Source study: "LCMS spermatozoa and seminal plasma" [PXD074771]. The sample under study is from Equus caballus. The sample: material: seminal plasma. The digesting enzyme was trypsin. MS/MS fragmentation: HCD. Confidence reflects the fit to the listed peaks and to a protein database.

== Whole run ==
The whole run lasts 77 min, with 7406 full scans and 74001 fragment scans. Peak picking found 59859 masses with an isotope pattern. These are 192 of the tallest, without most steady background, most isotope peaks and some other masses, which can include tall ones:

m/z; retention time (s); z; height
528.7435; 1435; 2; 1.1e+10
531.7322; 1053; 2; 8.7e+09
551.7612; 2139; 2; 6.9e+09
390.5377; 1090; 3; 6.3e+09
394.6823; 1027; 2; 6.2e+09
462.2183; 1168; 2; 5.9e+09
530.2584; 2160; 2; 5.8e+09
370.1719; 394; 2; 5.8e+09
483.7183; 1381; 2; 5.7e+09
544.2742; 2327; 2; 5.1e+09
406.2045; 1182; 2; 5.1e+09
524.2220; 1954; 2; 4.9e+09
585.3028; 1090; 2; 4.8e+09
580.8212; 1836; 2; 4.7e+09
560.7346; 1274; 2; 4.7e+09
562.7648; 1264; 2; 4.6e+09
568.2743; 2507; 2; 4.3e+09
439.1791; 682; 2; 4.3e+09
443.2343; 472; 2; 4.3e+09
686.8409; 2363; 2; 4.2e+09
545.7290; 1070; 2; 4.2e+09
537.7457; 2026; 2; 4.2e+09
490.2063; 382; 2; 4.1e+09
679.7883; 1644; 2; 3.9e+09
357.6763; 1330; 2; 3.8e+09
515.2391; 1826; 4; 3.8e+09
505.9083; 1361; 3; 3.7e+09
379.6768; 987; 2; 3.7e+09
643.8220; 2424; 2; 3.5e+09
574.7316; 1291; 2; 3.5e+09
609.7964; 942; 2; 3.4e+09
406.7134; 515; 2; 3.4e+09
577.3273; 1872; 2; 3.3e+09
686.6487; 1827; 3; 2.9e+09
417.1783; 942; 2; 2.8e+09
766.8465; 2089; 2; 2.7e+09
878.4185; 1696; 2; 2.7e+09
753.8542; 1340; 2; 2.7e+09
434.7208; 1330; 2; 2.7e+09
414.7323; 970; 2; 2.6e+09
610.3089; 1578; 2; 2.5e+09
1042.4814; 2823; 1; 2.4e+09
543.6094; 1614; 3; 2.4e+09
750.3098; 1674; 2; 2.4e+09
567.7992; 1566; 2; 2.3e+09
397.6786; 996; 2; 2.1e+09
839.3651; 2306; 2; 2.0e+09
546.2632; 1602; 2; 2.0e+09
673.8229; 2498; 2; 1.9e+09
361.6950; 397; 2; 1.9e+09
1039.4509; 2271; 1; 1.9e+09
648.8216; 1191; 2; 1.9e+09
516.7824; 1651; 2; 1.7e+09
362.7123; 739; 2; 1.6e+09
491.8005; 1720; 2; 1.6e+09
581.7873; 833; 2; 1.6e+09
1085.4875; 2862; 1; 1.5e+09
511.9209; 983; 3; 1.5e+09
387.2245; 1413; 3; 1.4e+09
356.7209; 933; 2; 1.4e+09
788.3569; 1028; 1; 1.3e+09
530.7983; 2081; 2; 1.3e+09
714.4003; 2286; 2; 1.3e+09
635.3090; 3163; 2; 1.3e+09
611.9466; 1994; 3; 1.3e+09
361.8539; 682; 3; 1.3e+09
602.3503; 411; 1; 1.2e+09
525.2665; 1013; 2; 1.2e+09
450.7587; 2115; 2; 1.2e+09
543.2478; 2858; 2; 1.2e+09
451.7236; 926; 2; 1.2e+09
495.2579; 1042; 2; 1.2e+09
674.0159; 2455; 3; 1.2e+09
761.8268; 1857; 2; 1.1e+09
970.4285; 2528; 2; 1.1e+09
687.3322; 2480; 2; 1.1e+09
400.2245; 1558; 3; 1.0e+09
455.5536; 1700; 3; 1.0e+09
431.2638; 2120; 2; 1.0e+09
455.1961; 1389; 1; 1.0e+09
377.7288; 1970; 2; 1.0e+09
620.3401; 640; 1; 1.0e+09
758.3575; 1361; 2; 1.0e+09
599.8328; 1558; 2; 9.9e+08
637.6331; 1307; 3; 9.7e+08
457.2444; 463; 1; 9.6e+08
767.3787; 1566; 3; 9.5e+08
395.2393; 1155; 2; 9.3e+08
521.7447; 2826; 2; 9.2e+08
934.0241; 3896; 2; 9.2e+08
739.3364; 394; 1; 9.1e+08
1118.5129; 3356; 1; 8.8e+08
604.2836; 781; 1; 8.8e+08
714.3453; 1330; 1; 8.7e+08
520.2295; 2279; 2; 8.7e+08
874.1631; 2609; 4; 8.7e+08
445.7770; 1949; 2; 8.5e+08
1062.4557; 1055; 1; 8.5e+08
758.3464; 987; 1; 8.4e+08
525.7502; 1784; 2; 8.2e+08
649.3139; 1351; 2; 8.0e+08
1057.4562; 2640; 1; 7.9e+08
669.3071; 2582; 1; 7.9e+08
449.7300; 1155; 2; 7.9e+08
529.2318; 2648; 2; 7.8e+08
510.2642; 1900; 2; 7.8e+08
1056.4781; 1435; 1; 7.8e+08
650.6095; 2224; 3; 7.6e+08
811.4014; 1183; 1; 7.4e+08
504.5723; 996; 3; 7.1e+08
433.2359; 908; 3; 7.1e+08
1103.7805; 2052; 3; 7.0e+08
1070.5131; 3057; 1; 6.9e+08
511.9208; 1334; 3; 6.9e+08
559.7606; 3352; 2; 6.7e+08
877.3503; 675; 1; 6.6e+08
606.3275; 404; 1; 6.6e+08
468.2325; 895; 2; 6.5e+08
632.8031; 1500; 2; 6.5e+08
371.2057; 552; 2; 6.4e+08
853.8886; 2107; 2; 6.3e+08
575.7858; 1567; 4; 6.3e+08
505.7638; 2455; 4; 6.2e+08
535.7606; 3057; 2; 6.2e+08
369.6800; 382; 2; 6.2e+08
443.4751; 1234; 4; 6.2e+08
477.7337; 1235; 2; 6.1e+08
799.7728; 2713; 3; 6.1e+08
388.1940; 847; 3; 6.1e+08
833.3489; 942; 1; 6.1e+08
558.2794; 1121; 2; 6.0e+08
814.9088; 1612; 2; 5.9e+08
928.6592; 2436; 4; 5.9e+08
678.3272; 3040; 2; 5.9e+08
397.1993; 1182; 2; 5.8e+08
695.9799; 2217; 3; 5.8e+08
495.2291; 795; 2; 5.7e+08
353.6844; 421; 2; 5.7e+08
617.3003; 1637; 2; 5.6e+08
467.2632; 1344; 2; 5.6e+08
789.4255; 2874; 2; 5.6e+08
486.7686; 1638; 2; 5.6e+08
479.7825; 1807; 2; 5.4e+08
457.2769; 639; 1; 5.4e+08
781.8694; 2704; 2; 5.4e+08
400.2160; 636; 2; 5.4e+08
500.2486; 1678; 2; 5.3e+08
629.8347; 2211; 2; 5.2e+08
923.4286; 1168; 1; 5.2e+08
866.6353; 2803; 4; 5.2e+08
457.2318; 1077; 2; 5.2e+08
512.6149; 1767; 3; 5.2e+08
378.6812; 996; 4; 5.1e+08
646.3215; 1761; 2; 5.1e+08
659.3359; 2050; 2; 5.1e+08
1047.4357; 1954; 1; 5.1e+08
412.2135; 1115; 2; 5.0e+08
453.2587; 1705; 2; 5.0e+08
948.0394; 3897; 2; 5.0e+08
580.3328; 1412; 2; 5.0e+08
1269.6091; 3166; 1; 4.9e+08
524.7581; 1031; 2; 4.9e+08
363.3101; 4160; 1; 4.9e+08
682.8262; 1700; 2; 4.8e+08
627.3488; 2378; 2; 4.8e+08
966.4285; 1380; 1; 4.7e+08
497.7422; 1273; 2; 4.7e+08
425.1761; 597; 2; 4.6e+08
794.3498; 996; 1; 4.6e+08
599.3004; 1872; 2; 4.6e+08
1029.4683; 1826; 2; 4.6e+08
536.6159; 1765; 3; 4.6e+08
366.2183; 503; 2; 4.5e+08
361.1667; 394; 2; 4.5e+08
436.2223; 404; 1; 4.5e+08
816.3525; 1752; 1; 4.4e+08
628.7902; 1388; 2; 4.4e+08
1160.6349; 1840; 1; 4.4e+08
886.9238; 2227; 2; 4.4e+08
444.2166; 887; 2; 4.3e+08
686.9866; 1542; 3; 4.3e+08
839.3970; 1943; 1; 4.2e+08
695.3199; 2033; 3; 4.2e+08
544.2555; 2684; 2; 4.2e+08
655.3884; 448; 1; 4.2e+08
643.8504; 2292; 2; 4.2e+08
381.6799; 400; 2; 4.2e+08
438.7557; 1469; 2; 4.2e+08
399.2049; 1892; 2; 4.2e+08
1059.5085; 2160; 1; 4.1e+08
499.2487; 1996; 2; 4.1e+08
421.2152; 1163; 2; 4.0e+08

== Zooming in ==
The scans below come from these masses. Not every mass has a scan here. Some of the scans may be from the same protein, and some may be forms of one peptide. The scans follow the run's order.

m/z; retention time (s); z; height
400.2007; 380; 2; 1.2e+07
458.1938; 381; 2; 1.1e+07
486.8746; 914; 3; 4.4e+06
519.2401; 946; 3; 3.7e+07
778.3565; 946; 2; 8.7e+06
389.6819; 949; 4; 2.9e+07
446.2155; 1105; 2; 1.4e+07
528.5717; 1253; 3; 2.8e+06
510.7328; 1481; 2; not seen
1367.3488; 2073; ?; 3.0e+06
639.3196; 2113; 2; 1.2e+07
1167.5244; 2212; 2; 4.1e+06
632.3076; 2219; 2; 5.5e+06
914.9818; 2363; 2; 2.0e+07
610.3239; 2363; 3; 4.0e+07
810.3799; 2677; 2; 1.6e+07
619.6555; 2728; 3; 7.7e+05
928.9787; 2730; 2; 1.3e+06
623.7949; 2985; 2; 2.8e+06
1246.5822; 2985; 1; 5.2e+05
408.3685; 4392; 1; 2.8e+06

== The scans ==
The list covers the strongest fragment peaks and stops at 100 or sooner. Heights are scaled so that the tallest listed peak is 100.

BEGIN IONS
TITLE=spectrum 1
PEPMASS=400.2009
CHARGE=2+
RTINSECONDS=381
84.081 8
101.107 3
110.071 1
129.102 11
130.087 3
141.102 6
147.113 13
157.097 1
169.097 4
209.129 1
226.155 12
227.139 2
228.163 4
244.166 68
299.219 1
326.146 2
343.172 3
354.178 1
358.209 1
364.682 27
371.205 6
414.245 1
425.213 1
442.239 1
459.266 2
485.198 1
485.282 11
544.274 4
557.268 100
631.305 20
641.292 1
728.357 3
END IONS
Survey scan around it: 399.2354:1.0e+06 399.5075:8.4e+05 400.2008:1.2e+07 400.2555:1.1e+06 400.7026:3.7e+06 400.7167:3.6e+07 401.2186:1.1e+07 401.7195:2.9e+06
Fragment assignments:
147.113	y_1 +K
244.166	y_2 +P
358.209	y_3 +N
544.274	y_5 +GE
631.305	y_6 +S
728.357	y_7 +P
364.682	y_7++
169.097	b_2 +AP
129.102	y_1-H2O
130.087	y_1-NH3
226.155	y_2-H2O
227.139	y_2-NH3
141.102	a_2
485.198	internal PSGEN
84.081	K-NH3 immonium
101.107	K immonium
First choice: APSGENPK
ID confidence: 99%
Protein: Insulin-like growth factor-binding protein 6 (IGFBP6, A0A9L0RQ35)

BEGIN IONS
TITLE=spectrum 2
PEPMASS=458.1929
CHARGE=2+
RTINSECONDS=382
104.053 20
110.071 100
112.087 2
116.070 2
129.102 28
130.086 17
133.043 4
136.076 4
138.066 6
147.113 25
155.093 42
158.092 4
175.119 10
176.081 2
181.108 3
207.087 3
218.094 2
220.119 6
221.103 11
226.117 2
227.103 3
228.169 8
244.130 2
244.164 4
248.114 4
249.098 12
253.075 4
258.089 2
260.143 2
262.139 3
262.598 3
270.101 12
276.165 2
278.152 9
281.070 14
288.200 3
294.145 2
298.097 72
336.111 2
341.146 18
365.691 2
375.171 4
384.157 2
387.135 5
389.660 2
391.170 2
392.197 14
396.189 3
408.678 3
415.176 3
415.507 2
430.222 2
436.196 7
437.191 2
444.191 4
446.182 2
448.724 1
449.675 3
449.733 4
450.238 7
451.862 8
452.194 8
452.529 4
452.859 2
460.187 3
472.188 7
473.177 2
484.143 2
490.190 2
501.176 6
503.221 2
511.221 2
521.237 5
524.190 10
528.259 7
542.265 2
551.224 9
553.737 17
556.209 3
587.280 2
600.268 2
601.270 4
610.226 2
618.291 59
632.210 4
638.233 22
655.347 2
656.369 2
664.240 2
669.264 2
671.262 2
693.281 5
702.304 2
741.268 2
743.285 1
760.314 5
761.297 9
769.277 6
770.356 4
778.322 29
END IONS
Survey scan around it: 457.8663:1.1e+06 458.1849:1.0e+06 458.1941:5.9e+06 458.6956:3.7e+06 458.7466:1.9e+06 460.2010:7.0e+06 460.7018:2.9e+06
Fragment assignments:
147.113	y_1 +K
278.152	y_2 +M
392.197	y_3 +N
521.237	y_4 +E
618.291	y_5 +P
778.322	y_6 +C(cam)
389.660	y_6++
298.097	b_2 +HC(cam)
524.190	b_4 +PE
262.598	b_4++
638.233	b_5 +N
769.277	b_6 +M
129.102	y_1-H2O
130.086	y_1-NH3
260.143	y_2-H2O
375.171	y_3-NH3
503.221	y_4-H2O
601.270	y_5-NH3
760.314	y_6-H2O
761.297	y_6-NH3
270.101	a_2
449.675	precursor-NH3++
227.103	internal PE
258.089	internal C(cam)P
341.146	internal PEN
387.135	internal C(cam)PE
472.188	internal PENM
501.176	internal C(cam)PEN
104.053	M immonium
110.071	H immonium
133.043	C(cam) immonium
First choice: HC(cam)PENMK
ID confidence: 99%
Protein: Eppin (A0A3Q2L4H4)

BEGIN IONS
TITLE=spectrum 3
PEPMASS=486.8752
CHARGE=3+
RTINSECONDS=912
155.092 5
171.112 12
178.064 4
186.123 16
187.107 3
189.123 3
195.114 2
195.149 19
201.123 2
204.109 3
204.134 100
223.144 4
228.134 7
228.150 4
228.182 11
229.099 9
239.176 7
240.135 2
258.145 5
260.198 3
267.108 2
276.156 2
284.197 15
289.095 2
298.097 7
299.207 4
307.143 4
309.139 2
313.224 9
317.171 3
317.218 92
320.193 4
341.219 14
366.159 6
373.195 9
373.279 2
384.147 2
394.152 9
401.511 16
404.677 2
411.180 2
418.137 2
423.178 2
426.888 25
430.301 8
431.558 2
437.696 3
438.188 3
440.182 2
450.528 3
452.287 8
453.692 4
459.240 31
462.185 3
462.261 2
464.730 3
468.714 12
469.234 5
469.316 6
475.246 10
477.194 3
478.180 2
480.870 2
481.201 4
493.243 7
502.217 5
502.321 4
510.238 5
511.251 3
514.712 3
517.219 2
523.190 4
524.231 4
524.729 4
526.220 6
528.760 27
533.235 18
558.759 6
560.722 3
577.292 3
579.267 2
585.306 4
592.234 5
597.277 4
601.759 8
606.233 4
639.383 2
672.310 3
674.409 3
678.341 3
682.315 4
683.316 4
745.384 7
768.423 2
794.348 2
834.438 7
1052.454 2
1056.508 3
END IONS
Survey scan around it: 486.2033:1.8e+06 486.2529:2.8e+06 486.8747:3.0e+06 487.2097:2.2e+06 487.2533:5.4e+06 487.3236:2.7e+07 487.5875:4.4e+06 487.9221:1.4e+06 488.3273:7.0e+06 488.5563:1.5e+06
Fragment assignments:
468.714	y_7++
533.235	y_8++ +E
601.759	y_9++ +H
401.511	y_9+++
394.152	b_3 +C(pyrocam)LH
523.190	b_4 +E
404.677	b_6++ +ER
462.185	b_7++ +D
526.220	b_8++ +Q
606.233	b_9++ +C(cam)
524.231	y_8-H2O++
524.729	y_8-NH3++
517.219	b_8-H2O++
229.099	a_2
366.159	a_3
480.870	precursor-H2O+++
481.201	precursor-NH3+++
First choice: C(pyrocam)LHEERDQC(cam)TK
ID confidence: 40%
Close rivals: none of these (confidence 60%)
Protein: Eppin (A0A3Q2L4H4), if the peptide is right

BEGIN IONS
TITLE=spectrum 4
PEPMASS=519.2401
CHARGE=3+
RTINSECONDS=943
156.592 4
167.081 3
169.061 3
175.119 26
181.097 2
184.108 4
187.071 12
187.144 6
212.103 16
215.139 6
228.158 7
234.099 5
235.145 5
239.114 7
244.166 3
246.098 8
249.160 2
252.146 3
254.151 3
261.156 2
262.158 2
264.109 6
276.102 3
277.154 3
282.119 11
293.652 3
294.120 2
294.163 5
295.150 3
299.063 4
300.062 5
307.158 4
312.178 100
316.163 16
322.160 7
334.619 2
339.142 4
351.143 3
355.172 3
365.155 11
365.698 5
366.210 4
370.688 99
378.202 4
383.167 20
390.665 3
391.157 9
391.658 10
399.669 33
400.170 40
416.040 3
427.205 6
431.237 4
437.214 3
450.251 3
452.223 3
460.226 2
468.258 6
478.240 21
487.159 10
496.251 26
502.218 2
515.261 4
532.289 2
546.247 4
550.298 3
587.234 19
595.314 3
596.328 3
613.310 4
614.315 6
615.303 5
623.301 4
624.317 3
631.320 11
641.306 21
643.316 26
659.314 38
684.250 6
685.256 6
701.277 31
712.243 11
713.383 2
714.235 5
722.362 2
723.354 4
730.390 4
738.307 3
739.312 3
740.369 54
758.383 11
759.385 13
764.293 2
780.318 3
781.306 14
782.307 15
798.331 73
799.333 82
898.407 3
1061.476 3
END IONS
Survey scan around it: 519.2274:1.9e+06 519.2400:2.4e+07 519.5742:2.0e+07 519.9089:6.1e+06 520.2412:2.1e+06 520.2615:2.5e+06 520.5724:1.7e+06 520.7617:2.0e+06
Fragment assignments:
175.119	y_1 +R
312.178	y_2 +H
156.592	y_2++
427.205	y_3 +D
587.234	y_4 +C(cam)
294.120	y_4++
701.277	y_5 +N
351.143	y_5++
798.331	y_6 +P
399.669	y_6++
282.119	b_3 +GSH
383.167	b_4 +T
496.251	b_5 +L
659.314	b_6 +Y
758.383	b_7 +V
295.150	y_2-NH3
684.250	y_5-NH3
780.318	y_6-H2O
781.306	y_6-NH3
390.665	y_6-H2O++
391.157	y_6-NH3++
264.109	b_3-H2O
365.155	b_4-H2O
478.240	b_5-H2O
641.306	b_6-H2O
740.369	b_7-H2O
370.688	b_7-H2O++
355.172	a_4
468.258	a_5
631.320	a_6
730.390	a_7
184.108	internal PN-CO
187.144	internal TL-CO
212.103	internal PN
215.139	internal TL
239.114	internal HT
249.160	internal LY-CO
277.154	internal LY
378.202	internal TLY
487.159	internal PNC(cam)D
515.261	internal HTLY
First choice: GSHTLYVPNC(cam)DHR
ID confidence: 99%
Protein: Insulin-like growth factor-binding protein 6 (IGFBP6, A0A9L0RQ35)

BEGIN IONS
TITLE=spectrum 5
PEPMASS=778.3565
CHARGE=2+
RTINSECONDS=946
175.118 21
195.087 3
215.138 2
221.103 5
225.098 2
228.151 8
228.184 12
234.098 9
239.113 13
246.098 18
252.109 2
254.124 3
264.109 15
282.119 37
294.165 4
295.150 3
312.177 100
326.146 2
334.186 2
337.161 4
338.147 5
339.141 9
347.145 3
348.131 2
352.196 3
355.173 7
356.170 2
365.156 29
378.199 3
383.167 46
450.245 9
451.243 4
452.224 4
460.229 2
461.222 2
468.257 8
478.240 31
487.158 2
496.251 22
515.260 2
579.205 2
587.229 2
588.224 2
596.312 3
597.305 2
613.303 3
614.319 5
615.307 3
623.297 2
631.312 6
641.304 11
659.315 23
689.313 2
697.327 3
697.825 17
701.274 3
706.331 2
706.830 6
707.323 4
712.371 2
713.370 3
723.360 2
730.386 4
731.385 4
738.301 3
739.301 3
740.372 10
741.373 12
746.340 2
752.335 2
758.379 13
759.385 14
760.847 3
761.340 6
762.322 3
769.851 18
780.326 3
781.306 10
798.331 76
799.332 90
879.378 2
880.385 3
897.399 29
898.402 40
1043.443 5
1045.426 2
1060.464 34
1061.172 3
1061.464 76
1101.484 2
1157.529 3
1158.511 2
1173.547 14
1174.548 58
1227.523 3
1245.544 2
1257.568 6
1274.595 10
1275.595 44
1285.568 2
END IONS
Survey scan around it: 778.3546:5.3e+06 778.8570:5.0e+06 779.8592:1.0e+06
The same neutral mass as scan 4, in a different charge state and at about the same time. The peaks in common include scan 4's b_4, b_5, b_6, b_7, y_1, y_2, y_5 and y_6.
Fragment assignments:
175.118	y_1 +R
312.177	y_2 +H
701.274	y_5 +NC(cam)D
798.331	y_6 +P
897.399	y_7 +V
1060.464	y_8 +Y
1173.547	y_9 +L
1274.595	y_10 +T
706.331	y_11++ +H
282.119	b_3 +GSH
383.167	b_4 +T
496.251	b_5 +L
659.315	b_6 +Y
758.379	b_7 +V
294.165	y_2-H2O
295.150	y_2-NH3
780.326	y_6-H2O
781.306	y_6-NH3
1043.443	y_8-NH3
1257.568	y_10-NH3
697.327	y_11-H2O++
264.109	b_3-H2O
365.156	b_4-H2O
478.240	b_5-H2O
641.304	b_6-H2O
740.372	b_7-H2O
254.124	a_3
355.173	a_4
468.257	a_5
730.386	a_7
215.138	internal TL
221.103	internal HT-H2O
225.098	internal SH
239.113	internal HT
326.146	internal SHT
334.186	internal HTL-H2O
352.196	internal HTL
487.158	internal PNC(cam)D
515.260	internal HTLY
First choice: GSHTLYVPNC(cam)DHR
ID confidence: 99%
Protein: Insulin-like growth factor-binding protein 6 (IGFBP6, A0A9L0RQ35)

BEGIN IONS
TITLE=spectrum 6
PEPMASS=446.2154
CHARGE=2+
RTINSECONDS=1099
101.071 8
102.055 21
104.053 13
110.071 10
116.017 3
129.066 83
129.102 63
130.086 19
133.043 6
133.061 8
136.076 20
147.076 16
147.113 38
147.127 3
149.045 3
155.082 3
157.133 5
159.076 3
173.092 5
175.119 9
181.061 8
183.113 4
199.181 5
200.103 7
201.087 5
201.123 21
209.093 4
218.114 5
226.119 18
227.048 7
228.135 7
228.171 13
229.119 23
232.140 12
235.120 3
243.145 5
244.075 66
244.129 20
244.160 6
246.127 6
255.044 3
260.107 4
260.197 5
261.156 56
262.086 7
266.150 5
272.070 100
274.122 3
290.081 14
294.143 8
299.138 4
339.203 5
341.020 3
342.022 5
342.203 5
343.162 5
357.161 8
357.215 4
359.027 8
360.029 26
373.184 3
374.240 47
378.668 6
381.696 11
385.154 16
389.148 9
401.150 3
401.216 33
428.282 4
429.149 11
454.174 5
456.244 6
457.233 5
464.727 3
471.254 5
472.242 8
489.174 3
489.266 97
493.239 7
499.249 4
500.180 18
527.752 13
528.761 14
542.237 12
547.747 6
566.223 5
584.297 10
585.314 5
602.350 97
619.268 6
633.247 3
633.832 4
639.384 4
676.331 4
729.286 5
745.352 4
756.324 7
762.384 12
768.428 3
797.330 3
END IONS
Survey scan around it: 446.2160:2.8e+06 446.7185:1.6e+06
Fragment assignments:
147.113	y_1 +K
261.156	y_2 +N
374.240	y_3 +L
489.266	y_4 +D
602.350	y_5 +L
762.384	y_6 +C(cam)
381.696	y_6++
290.081	b_2 +EC(cam)
129.102	y_1-H2O
130.086	y_1-NH3
243.145	y_2-H2O
244.129	y_2-NH3
357.215	y_3-NH3
471.254	y_4-H2O
472.242	y_4-NH3
745.352	y_6-NH3
373.184	y_6-NH3++
272.070	b_2-H2O
385.154	b_3-H2O
500.180	b_4-H2O
102.055	a_1
262.086	a_2
201.123	internal LD-CO
228.135	internal LN
229.119	internal LD
246.127	internal C(cam)L-CO
274.122	internal C(cam)L
342.203	internal LDL
343.162	internal DLN
389.148	internal C(cam)LD
456.244	internal LDLN
133.043	C(cam) immonium
First choice: EC(cam)LDLNK
ID confidence: 99%
Protein: Eppin (A0A3Q2L4H4)

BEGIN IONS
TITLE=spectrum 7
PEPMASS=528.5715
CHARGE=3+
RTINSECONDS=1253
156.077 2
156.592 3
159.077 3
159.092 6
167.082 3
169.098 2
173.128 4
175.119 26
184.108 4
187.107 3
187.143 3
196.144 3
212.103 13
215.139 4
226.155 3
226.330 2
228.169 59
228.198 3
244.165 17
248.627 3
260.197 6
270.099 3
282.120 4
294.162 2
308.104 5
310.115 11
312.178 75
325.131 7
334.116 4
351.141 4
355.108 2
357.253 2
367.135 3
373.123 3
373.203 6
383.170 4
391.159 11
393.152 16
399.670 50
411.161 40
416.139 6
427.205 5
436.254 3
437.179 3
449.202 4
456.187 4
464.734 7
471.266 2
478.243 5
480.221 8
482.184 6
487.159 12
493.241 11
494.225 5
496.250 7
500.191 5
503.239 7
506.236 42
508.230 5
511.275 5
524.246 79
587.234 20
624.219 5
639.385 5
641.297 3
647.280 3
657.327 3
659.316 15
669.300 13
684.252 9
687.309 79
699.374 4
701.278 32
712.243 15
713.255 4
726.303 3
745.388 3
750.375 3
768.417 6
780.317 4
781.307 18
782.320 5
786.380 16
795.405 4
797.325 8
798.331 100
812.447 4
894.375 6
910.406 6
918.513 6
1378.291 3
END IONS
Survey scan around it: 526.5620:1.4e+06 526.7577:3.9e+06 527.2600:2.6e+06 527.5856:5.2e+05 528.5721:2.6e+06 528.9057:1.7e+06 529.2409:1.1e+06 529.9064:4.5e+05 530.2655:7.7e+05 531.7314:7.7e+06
Against scan 4, this peptide measures about 27.99 Da heavier. Shared peaks include scan 4's y_2, y_2++, y_3, y_4, y_5, y_5++, y_6 and y_6++. Shifted by that mass: scan 4's b_3 to 310.115, b_4 to 411.161, b_5 to 524.246, b_6 to 687.309, b_7 to 786.380.
Fragment assignments:
175.119	y_1 +R
312.178	y_2 +H
156.592	y_2++
427.205	y_3 +D
587.234	y_4 +C(cam)
701.278	y_5 +N
351.141	y_5++
798.331	y_6 +P
399.670	y_6++
449.202	y_7++ +V
310.115	b_3 +(fo)-GSH
411.161	b_4 +T
524.246	b_5 +L
687.309	b_6 +Y
786.380	b_7 +V
684.252	y_5-NH3
780.317	y_6-H2O
781.307	y_6-NH3
391.159	y_6-NH3++
393.152	b_4-H2O
506.236	b_5-H2O
669.300	b_6-H2O
282.120	a_3
383.170	a_4
496.250	a_5
659.316	a_6
184.108	internal PN-CO
187.143	internal TL-CO
212.103	internal PN
215.139	internal TL
487.159	internal PNC(cam)D
624.219	internal PNC(cam)DH
First choice: (fo)-GSHTLYVPNC(cam)DHR
ID confidence: 80%
Close rivals: none of these (confidence 20%)
Protein: Insulin-like growth factor-binding protein 6 (IGFBP6, A0A9L0RQ35), if the peptide is right

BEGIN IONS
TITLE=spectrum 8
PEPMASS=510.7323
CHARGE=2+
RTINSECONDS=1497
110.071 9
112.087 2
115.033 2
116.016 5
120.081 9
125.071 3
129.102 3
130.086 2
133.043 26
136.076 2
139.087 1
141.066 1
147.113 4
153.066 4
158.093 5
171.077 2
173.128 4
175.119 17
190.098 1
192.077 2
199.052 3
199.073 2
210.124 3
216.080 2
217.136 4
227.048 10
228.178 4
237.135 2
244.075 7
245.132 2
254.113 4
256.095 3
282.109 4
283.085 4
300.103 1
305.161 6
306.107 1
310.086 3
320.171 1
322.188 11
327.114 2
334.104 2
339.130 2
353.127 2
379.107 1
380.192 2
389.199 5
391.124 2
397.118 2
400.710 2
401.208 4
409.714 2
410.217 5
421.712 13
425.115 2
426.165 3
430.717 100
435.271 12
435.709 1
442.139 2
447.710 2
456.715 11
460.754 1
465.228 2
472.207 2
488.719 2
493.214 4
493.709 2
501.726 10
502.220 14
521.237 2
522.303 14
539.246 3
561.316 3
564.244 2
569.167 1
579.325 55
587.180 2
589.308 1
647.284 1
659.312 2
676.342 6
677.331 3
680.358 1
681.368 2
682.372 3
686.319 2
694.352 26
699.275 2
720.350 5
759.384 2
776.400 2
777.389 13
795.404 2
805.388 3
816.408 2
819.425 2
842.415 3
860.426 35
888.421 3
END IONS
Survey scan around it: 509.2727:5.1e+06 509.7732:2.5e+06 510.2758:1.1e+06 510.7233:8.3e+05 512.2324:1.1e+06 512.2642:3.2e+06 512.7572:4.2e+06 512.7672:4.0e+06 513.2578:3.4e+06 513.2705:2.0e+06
Fragment assignments:
175.119	y_1 +R
322.188	y_2 +F
435.271	y_3 +L
334.104	b_3 +M(ox)DA
699.275	b_6 +HDL
158.093	y_1-NH3
305.161	y_2-NH3
199.073	b_2-CH4SO
501.726	precursor-H2O++
502.220	precursor-NH3++
110.071	H immonium
112.087	R-NH3 immonium
120.081	F immonium
First choice: M(ox)DAHDLFR
ID confidence: 35%
Close rivals: none of these (confidence 65%)
Protein: Probable ATP-dependent RNA helicase DDX52 (DDX52, A0A9L0R393), if the peptide is right

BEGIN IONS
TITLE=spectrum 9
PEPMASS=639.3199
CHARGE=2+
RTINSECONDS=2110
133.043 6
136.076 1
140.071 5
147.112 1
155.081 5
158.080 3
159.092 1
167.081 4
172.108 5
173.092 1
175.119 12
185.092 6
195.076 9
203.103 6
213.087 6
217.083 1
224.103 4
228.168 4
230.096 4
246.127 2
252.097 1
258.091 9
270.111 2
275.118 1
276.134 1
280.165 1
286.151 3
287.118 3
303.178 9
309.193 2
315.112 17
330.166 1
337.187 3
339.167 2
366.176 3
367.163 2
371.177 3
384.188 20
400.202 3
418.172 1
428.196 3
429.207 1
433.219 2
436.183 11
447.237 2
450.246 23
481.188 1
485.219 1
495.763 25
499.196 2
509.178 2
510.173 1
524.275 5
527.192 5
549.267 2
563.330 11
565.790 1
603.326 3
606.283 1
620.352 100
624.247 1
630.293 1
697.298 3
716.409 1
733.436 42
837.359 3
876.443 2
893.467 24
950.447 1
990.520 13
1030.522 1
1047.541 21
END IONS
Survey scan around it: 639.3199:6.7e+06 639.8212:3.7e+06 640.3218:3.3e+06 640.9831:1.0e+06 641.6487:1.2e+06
Fragment assignments:
175.119	y_1 +R
303.178	y_2 +Q
450.246	y_3 +F
563.330	y_4 +L
620.352	y_5 +G
733.436	y_6 +L
893.467	y_7 +C(cam)
447.237	y_7++
990.520	y_8 +P
495.763	y_8++
1047.541	y_9 +G
524.275	y_9++
286.151	y_2-NH3
433.219	y_3-NH3
603.326	y_5-NH3
716.409	y_6-NH3
876.443	y_7-NH3
1030.522	y_9-NH3
565.790	y_10-H2O++
213.087	b_2-H2O
270.111	b_3-H2O
367.163	b_4-H2O
527.192	b_5-H2O
697.298	b_7-H2O
203.103	a_2
155.081	internal GP
230.096	internal PC(cam)-CO
258.091	internal PC(cam)
276.134	internal FQ
315.112	internal GPC(cam)
371.177	internal PC(cam)L
428.196	internal GPC(cam)L
133.043	C(cam) immonium
First choice: ETGPC(cam)LGLFQR
ID confidence: 99%
Protein: Eppin (A0A3Q2L4H4)
Apparently also in the isolation window: TDLLNVC(cam)MDAK (2+), giving y_1 147.112, b_2 217.083, b_3 330.166, y_5 624.247, y_7 837.359, y_8 950.447

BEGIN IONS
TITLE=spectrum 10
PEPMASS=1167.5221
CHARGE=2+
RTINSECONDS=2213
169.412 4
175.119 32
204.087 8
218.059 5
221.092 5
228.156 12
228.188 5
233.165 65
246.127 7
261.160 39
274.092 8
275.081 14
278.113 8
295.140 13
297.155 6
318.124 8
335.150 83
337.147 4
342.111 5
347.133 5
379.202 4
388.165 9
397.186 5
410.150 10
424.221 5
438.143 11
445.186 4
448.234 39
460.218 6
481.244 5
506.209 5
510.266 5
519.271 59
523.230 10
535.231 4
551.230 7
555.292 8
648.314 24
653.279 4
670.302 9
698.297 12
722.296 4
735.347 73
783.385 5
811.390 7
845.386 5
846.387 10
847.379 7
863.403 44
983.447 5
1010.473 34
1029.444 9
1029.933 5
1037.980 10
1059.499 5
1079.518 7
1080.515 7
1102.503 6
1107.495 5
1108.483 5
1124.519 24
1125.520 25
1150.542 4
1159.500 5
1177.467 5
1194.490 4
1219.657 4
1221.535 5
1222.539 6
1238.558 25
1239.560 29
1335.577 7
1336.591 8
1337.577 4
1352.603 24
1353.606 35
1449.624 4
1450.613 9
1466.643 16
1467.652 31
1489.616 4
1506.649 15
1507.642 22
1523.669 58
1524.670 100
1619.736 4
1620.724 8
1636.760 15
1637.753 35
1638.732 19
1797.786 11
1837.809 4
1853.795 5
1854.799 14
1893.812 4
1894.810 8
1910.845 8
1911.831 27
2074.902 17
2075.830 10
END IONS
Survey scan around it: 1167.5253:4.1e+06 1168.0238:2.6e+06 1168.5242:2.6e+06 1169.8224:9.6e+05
Fragment assignments:
175.119	y_1 +R
335.150	y_2 +C(cam)
448.234	y_3 +I
519.271	y_4 +A
648.314	y_5 +E
735.347	y_6 +S
863.403	y_7 +Q
1010.473	y_8 +F
1124.519	y_9 +N
1238.558	y_10 +N
1352.603	y_11 +N
1466.643	y_12 +N
1523.669	y_13 +G
1636.760	y_14 +L
1853.795	y_16 +GC(cam)
261.160	b_2 +FI
424.221	b_3 +Y
481.244	b_4 +G
698.297	b_6 +GC(cam)
318.124	y_2-NH3
846.387	y_7-NH3
1107.495	y_9-NH3
1221.535	y_10-NH3
1335.577	y_11-NH3
1449.624	y_12-NH3
1506.649	y_13-NH3
1619.736	y_14-NH3
1893.812	y_17-NH3
233.165	a_2
670.302	a_6
218.059	internal GC(cam)
221.092	internal YG
275.081	internal GGC(cam)
278.113	internal YGG
388.165	internal GGC(cam)L
438.143	internal YGGC(cam)
445.186	internal C(cam)LGN
1125.520	y_9 M+1
1222.539	y_10-NH3 M+1
1239.560	y_10 M+1
1336.591	y_11-NH3 M+1
1353.606	y_11 M+1
1507.642	y_13-NH3 M+1
1524.670	y_13 M+1
1894.810	y_17-NH3 M+1
First choice: FIYGGC(cam)LGNNNNFQSEAIC(cam)R
ID confidence: 99%
Protein: Eppin (A0A3Q2L4H4)

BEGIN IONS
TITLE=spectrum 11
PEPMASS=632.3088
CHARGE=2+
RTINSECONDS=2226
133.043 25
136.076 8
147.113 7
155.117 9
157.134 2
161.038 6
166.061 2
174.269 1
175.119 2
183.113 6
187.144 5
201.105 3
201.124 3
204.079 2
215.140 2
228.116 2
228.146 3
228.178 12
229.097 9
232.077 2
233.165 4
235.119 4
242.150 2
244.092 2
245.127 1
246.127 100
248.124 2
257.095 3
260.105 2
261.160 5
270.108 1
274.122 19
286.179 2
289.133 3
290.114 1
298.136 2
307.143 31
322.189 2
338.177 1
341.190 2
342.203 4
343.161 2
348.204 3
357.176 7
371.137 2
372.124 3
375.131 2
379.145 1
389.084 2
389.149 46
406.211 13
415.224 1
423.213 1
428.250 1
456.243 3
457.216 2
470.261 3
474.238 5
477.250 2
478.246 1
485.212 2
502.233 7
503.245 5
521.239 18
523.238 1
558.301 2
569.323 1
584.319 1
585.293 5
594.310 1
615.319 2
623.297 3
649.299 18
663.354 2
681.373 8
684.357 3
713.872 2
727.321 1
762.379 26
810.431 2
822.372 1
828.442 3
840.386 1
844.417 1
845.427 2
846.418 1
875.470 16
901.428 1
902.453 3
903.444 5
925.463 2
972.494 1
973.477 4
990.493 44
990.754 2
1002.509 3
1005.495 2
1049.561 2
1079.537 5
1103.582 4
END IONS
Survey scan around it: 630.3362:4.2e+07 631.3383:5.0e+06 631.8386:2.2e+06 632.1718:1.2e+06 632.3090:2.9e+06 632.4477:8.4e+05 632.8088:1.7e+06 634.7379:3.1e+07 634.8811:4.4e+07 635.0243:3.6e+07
Fragment assignments:
147.113	y_1 +K
307.143	y_2 +C(cam)
406.211	y_3 +V
521.239	y_4 +D
649.299	y_5 +Q
762.379	y_6 +L
875.470	y_7 +L
990.493	y_8 +D
1103.582	y_9 +L
274.122	b_2 +C(cam)L
389.149	b_3 +D
502.233	b_4 +L
615.319	b_5 +L
289.133	y_2-H2O
290.114	y_2-NH3
371.137	b_3-H2O
840.386	b_7-H2O
133.043	a_1
246.127	a_2
474.238	a_4
623.297	precursor-H2O++
242.150	internal LQ
244.092	internal QD
260.105	internal VC(cam)
342.203	internal LDL
343.161	internal QDV
357.176	internal LQD
375.131	internal DVC(cam)
456.243	internal LQDV
470.261	internal DLLQ
First choice: C(cam)LDLLQDVC(cam)K
ID confidence: 99%
Protein: Eppin (A0A3Q2L4H4)

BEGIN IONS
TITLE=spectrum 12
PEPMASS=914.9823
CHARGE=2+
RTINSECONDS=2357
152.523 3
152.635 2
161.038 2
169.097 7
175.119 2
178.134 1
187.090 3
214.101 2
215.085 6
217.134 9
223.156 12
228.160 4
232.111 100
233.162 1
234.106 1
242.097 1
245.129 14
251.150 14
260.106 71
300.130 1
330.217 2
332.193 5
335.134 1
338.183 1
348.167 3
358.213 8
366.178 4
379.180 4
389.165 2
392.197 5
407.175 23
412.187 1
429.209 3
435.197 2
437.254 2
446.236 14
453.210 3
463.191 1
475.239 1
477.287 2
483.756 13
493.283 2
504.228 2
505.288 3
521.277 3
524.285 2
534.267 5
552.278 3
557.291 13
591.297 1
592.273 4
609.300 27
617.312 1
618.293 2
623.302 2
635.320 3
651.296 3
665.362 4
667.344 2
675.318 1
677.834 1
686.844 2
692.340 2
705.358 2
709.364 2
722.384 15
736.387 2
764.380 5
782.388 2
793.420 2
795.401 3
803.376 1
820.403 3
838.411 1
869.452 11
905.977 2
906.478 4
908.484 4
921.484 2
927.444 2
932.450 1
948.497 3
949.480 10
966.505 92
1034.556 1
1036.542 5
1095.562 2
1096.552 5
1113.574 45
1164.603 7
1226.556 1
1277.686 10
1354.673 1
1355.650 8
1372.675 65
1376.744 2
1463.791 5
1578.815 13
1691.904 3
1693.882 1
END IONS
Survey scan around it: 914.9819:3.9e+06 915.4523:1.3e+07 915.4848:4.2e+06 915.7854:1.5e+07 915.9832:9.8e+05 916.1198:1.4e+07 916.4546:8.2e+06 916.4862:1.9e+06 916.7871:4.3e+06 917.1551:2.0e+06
Fragment assignments:
175.119	y_1 +R
338.183	y_2 +Y
437.254	y_3 +V
667.344	y_5 +TE
795.401	y_6 +Q
908.484	y_7 +L
1036.542	y_8 +Q
1164.603	y_9 +Q
1277.686	y_10 +L
1376.744	y_11 +V
1463.791	y_12 +S
1578.815	y_13 +D
1691.904	y_14 +L
251.150	b_2 +HL
366.178	b_3 +D
453.210	b_4 +S
552.278	b_5 +V
665.362	b_6 +L
793.420	b_7 +Q
921.484	b_8 +Q
1034.556	b_9 +L
446.236	y_7-NH3++
348.167	b_3-H2O
435.197	b_4-H2O
534.267	b_5-H2O
223.156	a_2
524.285	a_5
905.977	precursor-H2O++
906.478	precursor-NH3++
First choice: HLDSVLQQLQTEVYR
ID confidence: 99%
Protein: Insulin-like growth factor-binding protein 6 (IGFBP6, A0A9L0RQ35)

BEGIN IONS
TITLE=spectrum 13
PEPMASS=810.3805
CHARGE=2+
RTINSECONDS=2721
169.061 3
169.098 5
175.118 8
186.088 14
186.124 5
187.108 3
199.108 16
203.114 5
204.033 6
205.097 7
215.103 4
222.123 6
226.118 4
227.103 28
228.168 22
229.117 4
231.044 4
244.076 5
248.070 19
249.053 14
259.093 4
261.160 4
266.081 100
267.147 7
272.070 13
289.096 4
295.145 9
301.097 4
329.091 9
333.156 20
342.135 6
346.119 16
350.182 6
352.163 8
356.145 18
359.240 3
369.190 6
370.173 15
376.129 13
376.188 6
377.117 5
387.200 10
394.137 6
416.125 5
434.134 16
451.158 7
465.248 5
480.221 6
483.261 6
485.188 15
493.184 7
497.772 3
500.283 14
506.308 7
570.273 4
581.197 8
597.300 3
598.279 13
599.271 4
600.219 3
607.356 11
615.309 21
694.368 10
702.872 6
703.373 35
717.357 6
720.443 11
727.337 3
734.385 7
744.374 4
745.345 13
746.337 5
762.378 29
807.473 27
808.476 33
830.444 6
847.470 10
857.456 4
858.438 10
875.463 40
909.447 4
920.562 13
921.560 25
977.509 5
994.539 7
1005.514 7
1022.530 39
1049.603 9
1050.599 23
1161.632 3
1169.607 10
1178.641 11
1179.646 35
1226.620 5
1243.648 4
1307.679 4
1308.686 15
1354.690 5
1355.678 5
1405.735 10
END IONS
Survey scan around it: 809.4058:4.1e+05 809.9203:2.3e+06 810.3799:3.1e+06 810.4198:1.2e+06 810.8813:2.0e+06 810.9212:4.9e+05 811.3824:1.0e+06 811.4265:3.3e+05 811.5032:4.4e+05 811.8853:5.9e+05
Fragment assignments: no assignments
First choice: unknown
Part of the spectrum fits: VDPEEELSLTFALR (2+), giving y_1 175.118, b_2 215.103, y_3 359.240, y_4 506.308, y_5 607.356, y_6 720.443, y_7 807.473, y_8 920.562, y_9 1049.603, y_10 1178.641, y_11 1307.679

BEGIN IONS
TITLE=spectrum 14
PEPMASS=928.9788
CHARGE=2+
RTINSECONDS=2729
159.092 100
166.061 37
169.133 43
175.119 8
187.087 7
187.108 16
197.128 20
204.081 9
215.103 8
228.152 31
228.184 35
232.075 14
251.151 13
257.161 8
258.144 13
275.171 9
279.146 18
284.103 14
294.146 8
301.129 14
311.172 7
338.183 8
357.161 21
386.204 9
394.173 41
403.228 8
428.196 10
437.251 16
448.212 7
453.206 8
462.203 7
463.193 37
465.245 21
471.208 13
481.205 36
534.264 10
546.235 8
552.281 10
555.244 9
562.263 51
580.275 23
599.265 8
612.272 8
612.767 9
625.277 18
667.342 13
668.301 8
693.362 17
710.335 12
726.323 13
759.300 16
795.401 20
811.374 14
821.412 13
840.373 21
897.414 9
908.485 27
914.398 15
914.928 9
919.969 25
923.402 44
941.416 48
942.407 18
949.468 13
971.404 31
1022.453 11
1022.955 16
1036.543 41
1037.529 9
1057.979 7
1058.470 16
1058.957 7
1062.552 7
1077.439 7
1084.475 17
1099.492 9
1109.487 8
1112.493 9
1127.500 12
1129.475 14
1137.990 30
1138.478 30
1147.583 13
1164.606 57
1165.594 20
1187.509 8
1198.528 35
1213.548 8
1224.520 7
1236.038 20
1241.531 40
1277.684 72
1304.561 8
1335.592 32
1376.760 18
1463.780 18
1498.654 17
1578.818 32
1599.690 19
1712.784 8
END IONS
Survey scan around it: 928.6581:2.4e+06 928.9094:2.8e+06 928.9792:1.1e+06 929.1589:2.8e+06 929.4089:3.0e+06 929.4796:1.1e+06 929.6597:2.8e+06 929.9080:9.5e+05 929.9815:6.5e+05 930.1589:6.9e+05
Relative to scan 12, the neutral mass is about 27.99 Da heavier. The peaks in common include scan 12's y_6, y_7, y_8, y_9, y_10, y_11, y_12 and y_13. Shifted by that mass: scan 12's b_2 to 279.146, b_3 to 394.173, b_4 to 481.205, b_5 to 580.275, b_6 to 693.362.
Fragment assignments:
175.119	y_1 +R
338.183	y_2 +Y
437.251	y_3 +V
667.342	y_5 +TE
795.401	y_6 +Q
908.485	y_7 +L
1036.543	y_8 +Q
1164.606	y_9 +Q
1277.684	y_10 +L
1376.760	y_11 +V
1463.780	y_12 +S
1578.818	y_13 +D
166.061	b_1 +(fo)-H
279.146	b_2 +L
394.173	b_3 +D
481.205	b_4 +S
580.275	b_5 +V
693.362	b_6 +L
821.412	b_7 +Q
949.468	b_8 +Q
1062.552	b_9 +L
1147.583	y_9-NH3
463.193	b_4-H2O
562.263	b_5-H2O
251.151	a_2
453.206	a_4
552.281	a_5
919.969	precursor-H2O++
First choice: (fo)-HLDSVLQQLQTEVYR
ID confidence: 90%
Protein: Insulin-like growth factor-binding protein 6 (IGFBP6, A0A9L0RQ35)

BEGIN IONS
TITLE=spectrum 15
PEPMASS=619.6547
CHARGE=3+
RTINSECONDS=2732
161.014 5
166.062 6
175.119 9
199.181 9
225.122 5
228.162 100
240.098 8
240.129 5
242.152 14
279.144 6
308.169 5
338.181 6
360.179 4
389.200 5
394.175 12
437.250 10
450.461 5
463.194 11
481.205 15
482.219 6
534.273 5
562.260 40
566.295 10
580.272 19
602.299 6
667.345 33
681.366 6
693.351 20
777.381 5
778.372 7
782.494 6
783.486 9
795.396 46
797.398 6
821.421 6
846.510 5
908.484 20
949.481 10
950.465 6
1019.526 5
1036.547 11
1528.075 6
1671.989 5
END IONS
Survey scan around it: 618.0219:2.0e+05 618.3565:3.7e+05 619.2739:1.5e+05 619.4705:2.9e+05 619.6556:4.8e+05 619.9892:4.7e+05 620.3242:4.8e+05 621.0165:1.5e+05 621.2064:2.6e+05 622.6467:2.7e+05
Same neutral mass as scan 14, at another charge and at about the same time. Shared peaks include scan 14's b_8, y_1, y_2, y_3, y_5, y_6, y_7 and y_8.
Fragment assignments:
175.119	y_1 +R
338.181	y_2 +Y
437.250	y_3 +V
566.295	y_4 +E
667.345	y_5 +T
795.396	y_6 +Q
908.484	y_7 +L
1036.547	y_8 +Q
166.062	b_1 +(fo)-H
279.144	b_2 +L
394.175	b_3 +D
481.205	b_4 +S
580.272	b_5 +V
693.351	b_6 +L
821.421	b_7 +Q
949.481	b_8 +Q
777.381	y_6-H2O
778.372	y_6-NH3
389.200	y_6-H2O++
1019.526	y_8-NH3
463.194	b_4-H2O
562.260	b_5-H2O
242.152	internal LQ
First choice: (fo)-HLDSVLQQLQTEVYR
ID confidence: 90%
Protein: Insulin-like growth factor-binding protein 6 (IGFBP6, A0A9L0RQ35)

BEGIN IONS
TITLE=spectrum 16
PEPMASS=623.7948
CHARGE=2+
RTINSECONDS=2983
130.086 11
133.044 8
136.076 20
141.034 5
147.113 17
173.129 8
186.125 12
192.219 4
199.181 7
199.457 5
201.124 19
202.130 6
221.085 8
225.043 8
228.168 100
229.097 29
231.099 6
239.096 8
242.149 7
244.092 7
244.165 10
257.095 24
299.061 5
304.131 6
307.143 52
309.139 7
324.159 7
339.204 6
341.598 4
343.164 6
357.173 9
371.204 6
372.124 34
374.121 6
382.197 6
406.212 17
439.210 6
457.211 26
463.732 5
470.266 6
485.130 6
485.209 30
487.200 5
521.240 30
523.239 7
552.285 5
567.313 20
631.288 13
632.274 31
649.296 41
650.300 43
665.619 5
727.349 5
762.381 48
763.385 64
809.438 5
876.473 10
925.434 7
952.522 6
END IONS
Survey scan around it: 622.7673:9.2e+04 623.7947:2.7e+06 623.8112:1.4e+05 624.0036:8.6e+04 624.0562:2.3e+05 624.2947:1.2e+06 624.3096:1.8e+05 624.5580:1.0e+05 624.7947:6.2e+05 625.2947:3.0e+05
Against scan 11, this peptide measures about 17.03 Da lighter. Shared peaks include that scan's y_1, y_2, y_3, y_4, y_5 and y_6. Moved by the same mass: scan 11's b_2 to 257.095, b_3 to 372.124, b_4 to 485.209.
Fragment assignments:
147.113	y_1 +K
307.143	y_2 +C(cam)
406.212	y_3 +V
521.240	y_4 +D
649.296	y_5 +Q
762.381	y_6 +L
552.285	y_9++ +LDL
257.095	b_2 +C(pyrocam)L
372.124	b_3 +D
485.209	b_4 +L
130.086	y_1-NH3
631.288	y_5-H2O
632.274	y_5-NH3
229.097	a_2
457.211	a_4
242.149	internal LQ
244.092	internal QD
343.164	internal QDV
133.044	C(cam) immonium
First choice: C(pyrocam)LDLLQDVC(cam)K
ID confidence: 90%
Protein: Eppin (A0A3Q2L4H4)

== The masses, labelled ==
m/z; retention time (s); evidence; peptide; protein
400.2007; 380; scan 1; APSGENPK; IGFBP6
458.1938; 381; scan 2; HC(cam)PENMK; Eppin (A0A3Q2L4H4)
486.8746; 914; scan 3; C(pyrocam)LHEERDQC(cam)TK (only a guess); Eppin (A0A3Q2L4H4), if the peptide is right
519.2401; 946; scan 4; GSHTLYVPNC(cam)DHR; IGFBP6
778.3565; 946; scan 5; GSHTLYVPNC(cam)DHR; IGFBP6
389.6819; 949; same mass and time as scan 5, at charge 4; GSHTLYVPNC(cam)DHR; IGFBP6
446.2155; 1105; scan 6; EC(cam)LDLNK; Eppin (A0A3Q2L4H4)
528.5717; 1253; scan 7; (fo)-GSHTLYVPNC(cam)DHR (uncertain); IGFBP6, if the peptide is right
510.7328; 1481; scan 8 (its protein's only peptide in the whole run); M(ox)DAHDLFR (only a guess); DDX52, if the peptide is right (rests on one peptide)
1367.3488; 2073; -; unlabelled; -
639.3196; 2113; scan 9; ETGPC(cam)LGLFQR; Eppin (A0A3Q2L4H4)
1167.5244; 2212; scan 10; FIYGGC(cam)LGNNNNFQSEAIC(cam)R; Eppin (A0A3Q2L4H4)
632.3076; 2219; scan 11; C(cam)LDLLQDVC(cam)K; Eppin (A0A3Q2L4H4)
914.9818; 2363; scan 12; HLDSVLQQLQTEVYR; IGFBP6
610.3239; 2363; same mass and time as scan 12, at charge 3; HLDSVLQQLQTEVYR; IGFBP6
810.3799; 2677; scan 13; unlabelled; -
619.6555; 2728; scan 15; (fo)-HLDSVLQQLQTEVYR; IGFBP6
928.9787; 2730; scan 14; (fo)-HLDSVLQQLQTEVYR; IGFBP6
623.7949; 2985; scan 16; C(pyrocam)LDLLQDVC(cam)K; Eppin (A0A3Q2L4H4)
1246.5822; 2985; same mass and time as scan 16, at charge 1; C(pyrocam)LDLLQDVC(cam)K; Eppin (A0A3Q2L4H4)
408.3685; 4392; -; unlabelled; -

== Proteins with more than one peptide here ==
- Scans 1, 4, 5, 12, 14 and 15: 3 peptides of Insulin-like growth factor-binding protein 6 (IGFBP6, A0A9L0RQ35). These scans cover residues 138-145 and 193-220 of its 267 residues. Scan 7 may belong here too.
- Scans 2, 6, 9, 10, 11 and 16: 5 peptides of Eppin (A0A3Q2L4H4). These scans cover residues 127-136, 140-150, 211-217, 226-232 and 263-282 of its 296 residues. Scan 3 may belong here too.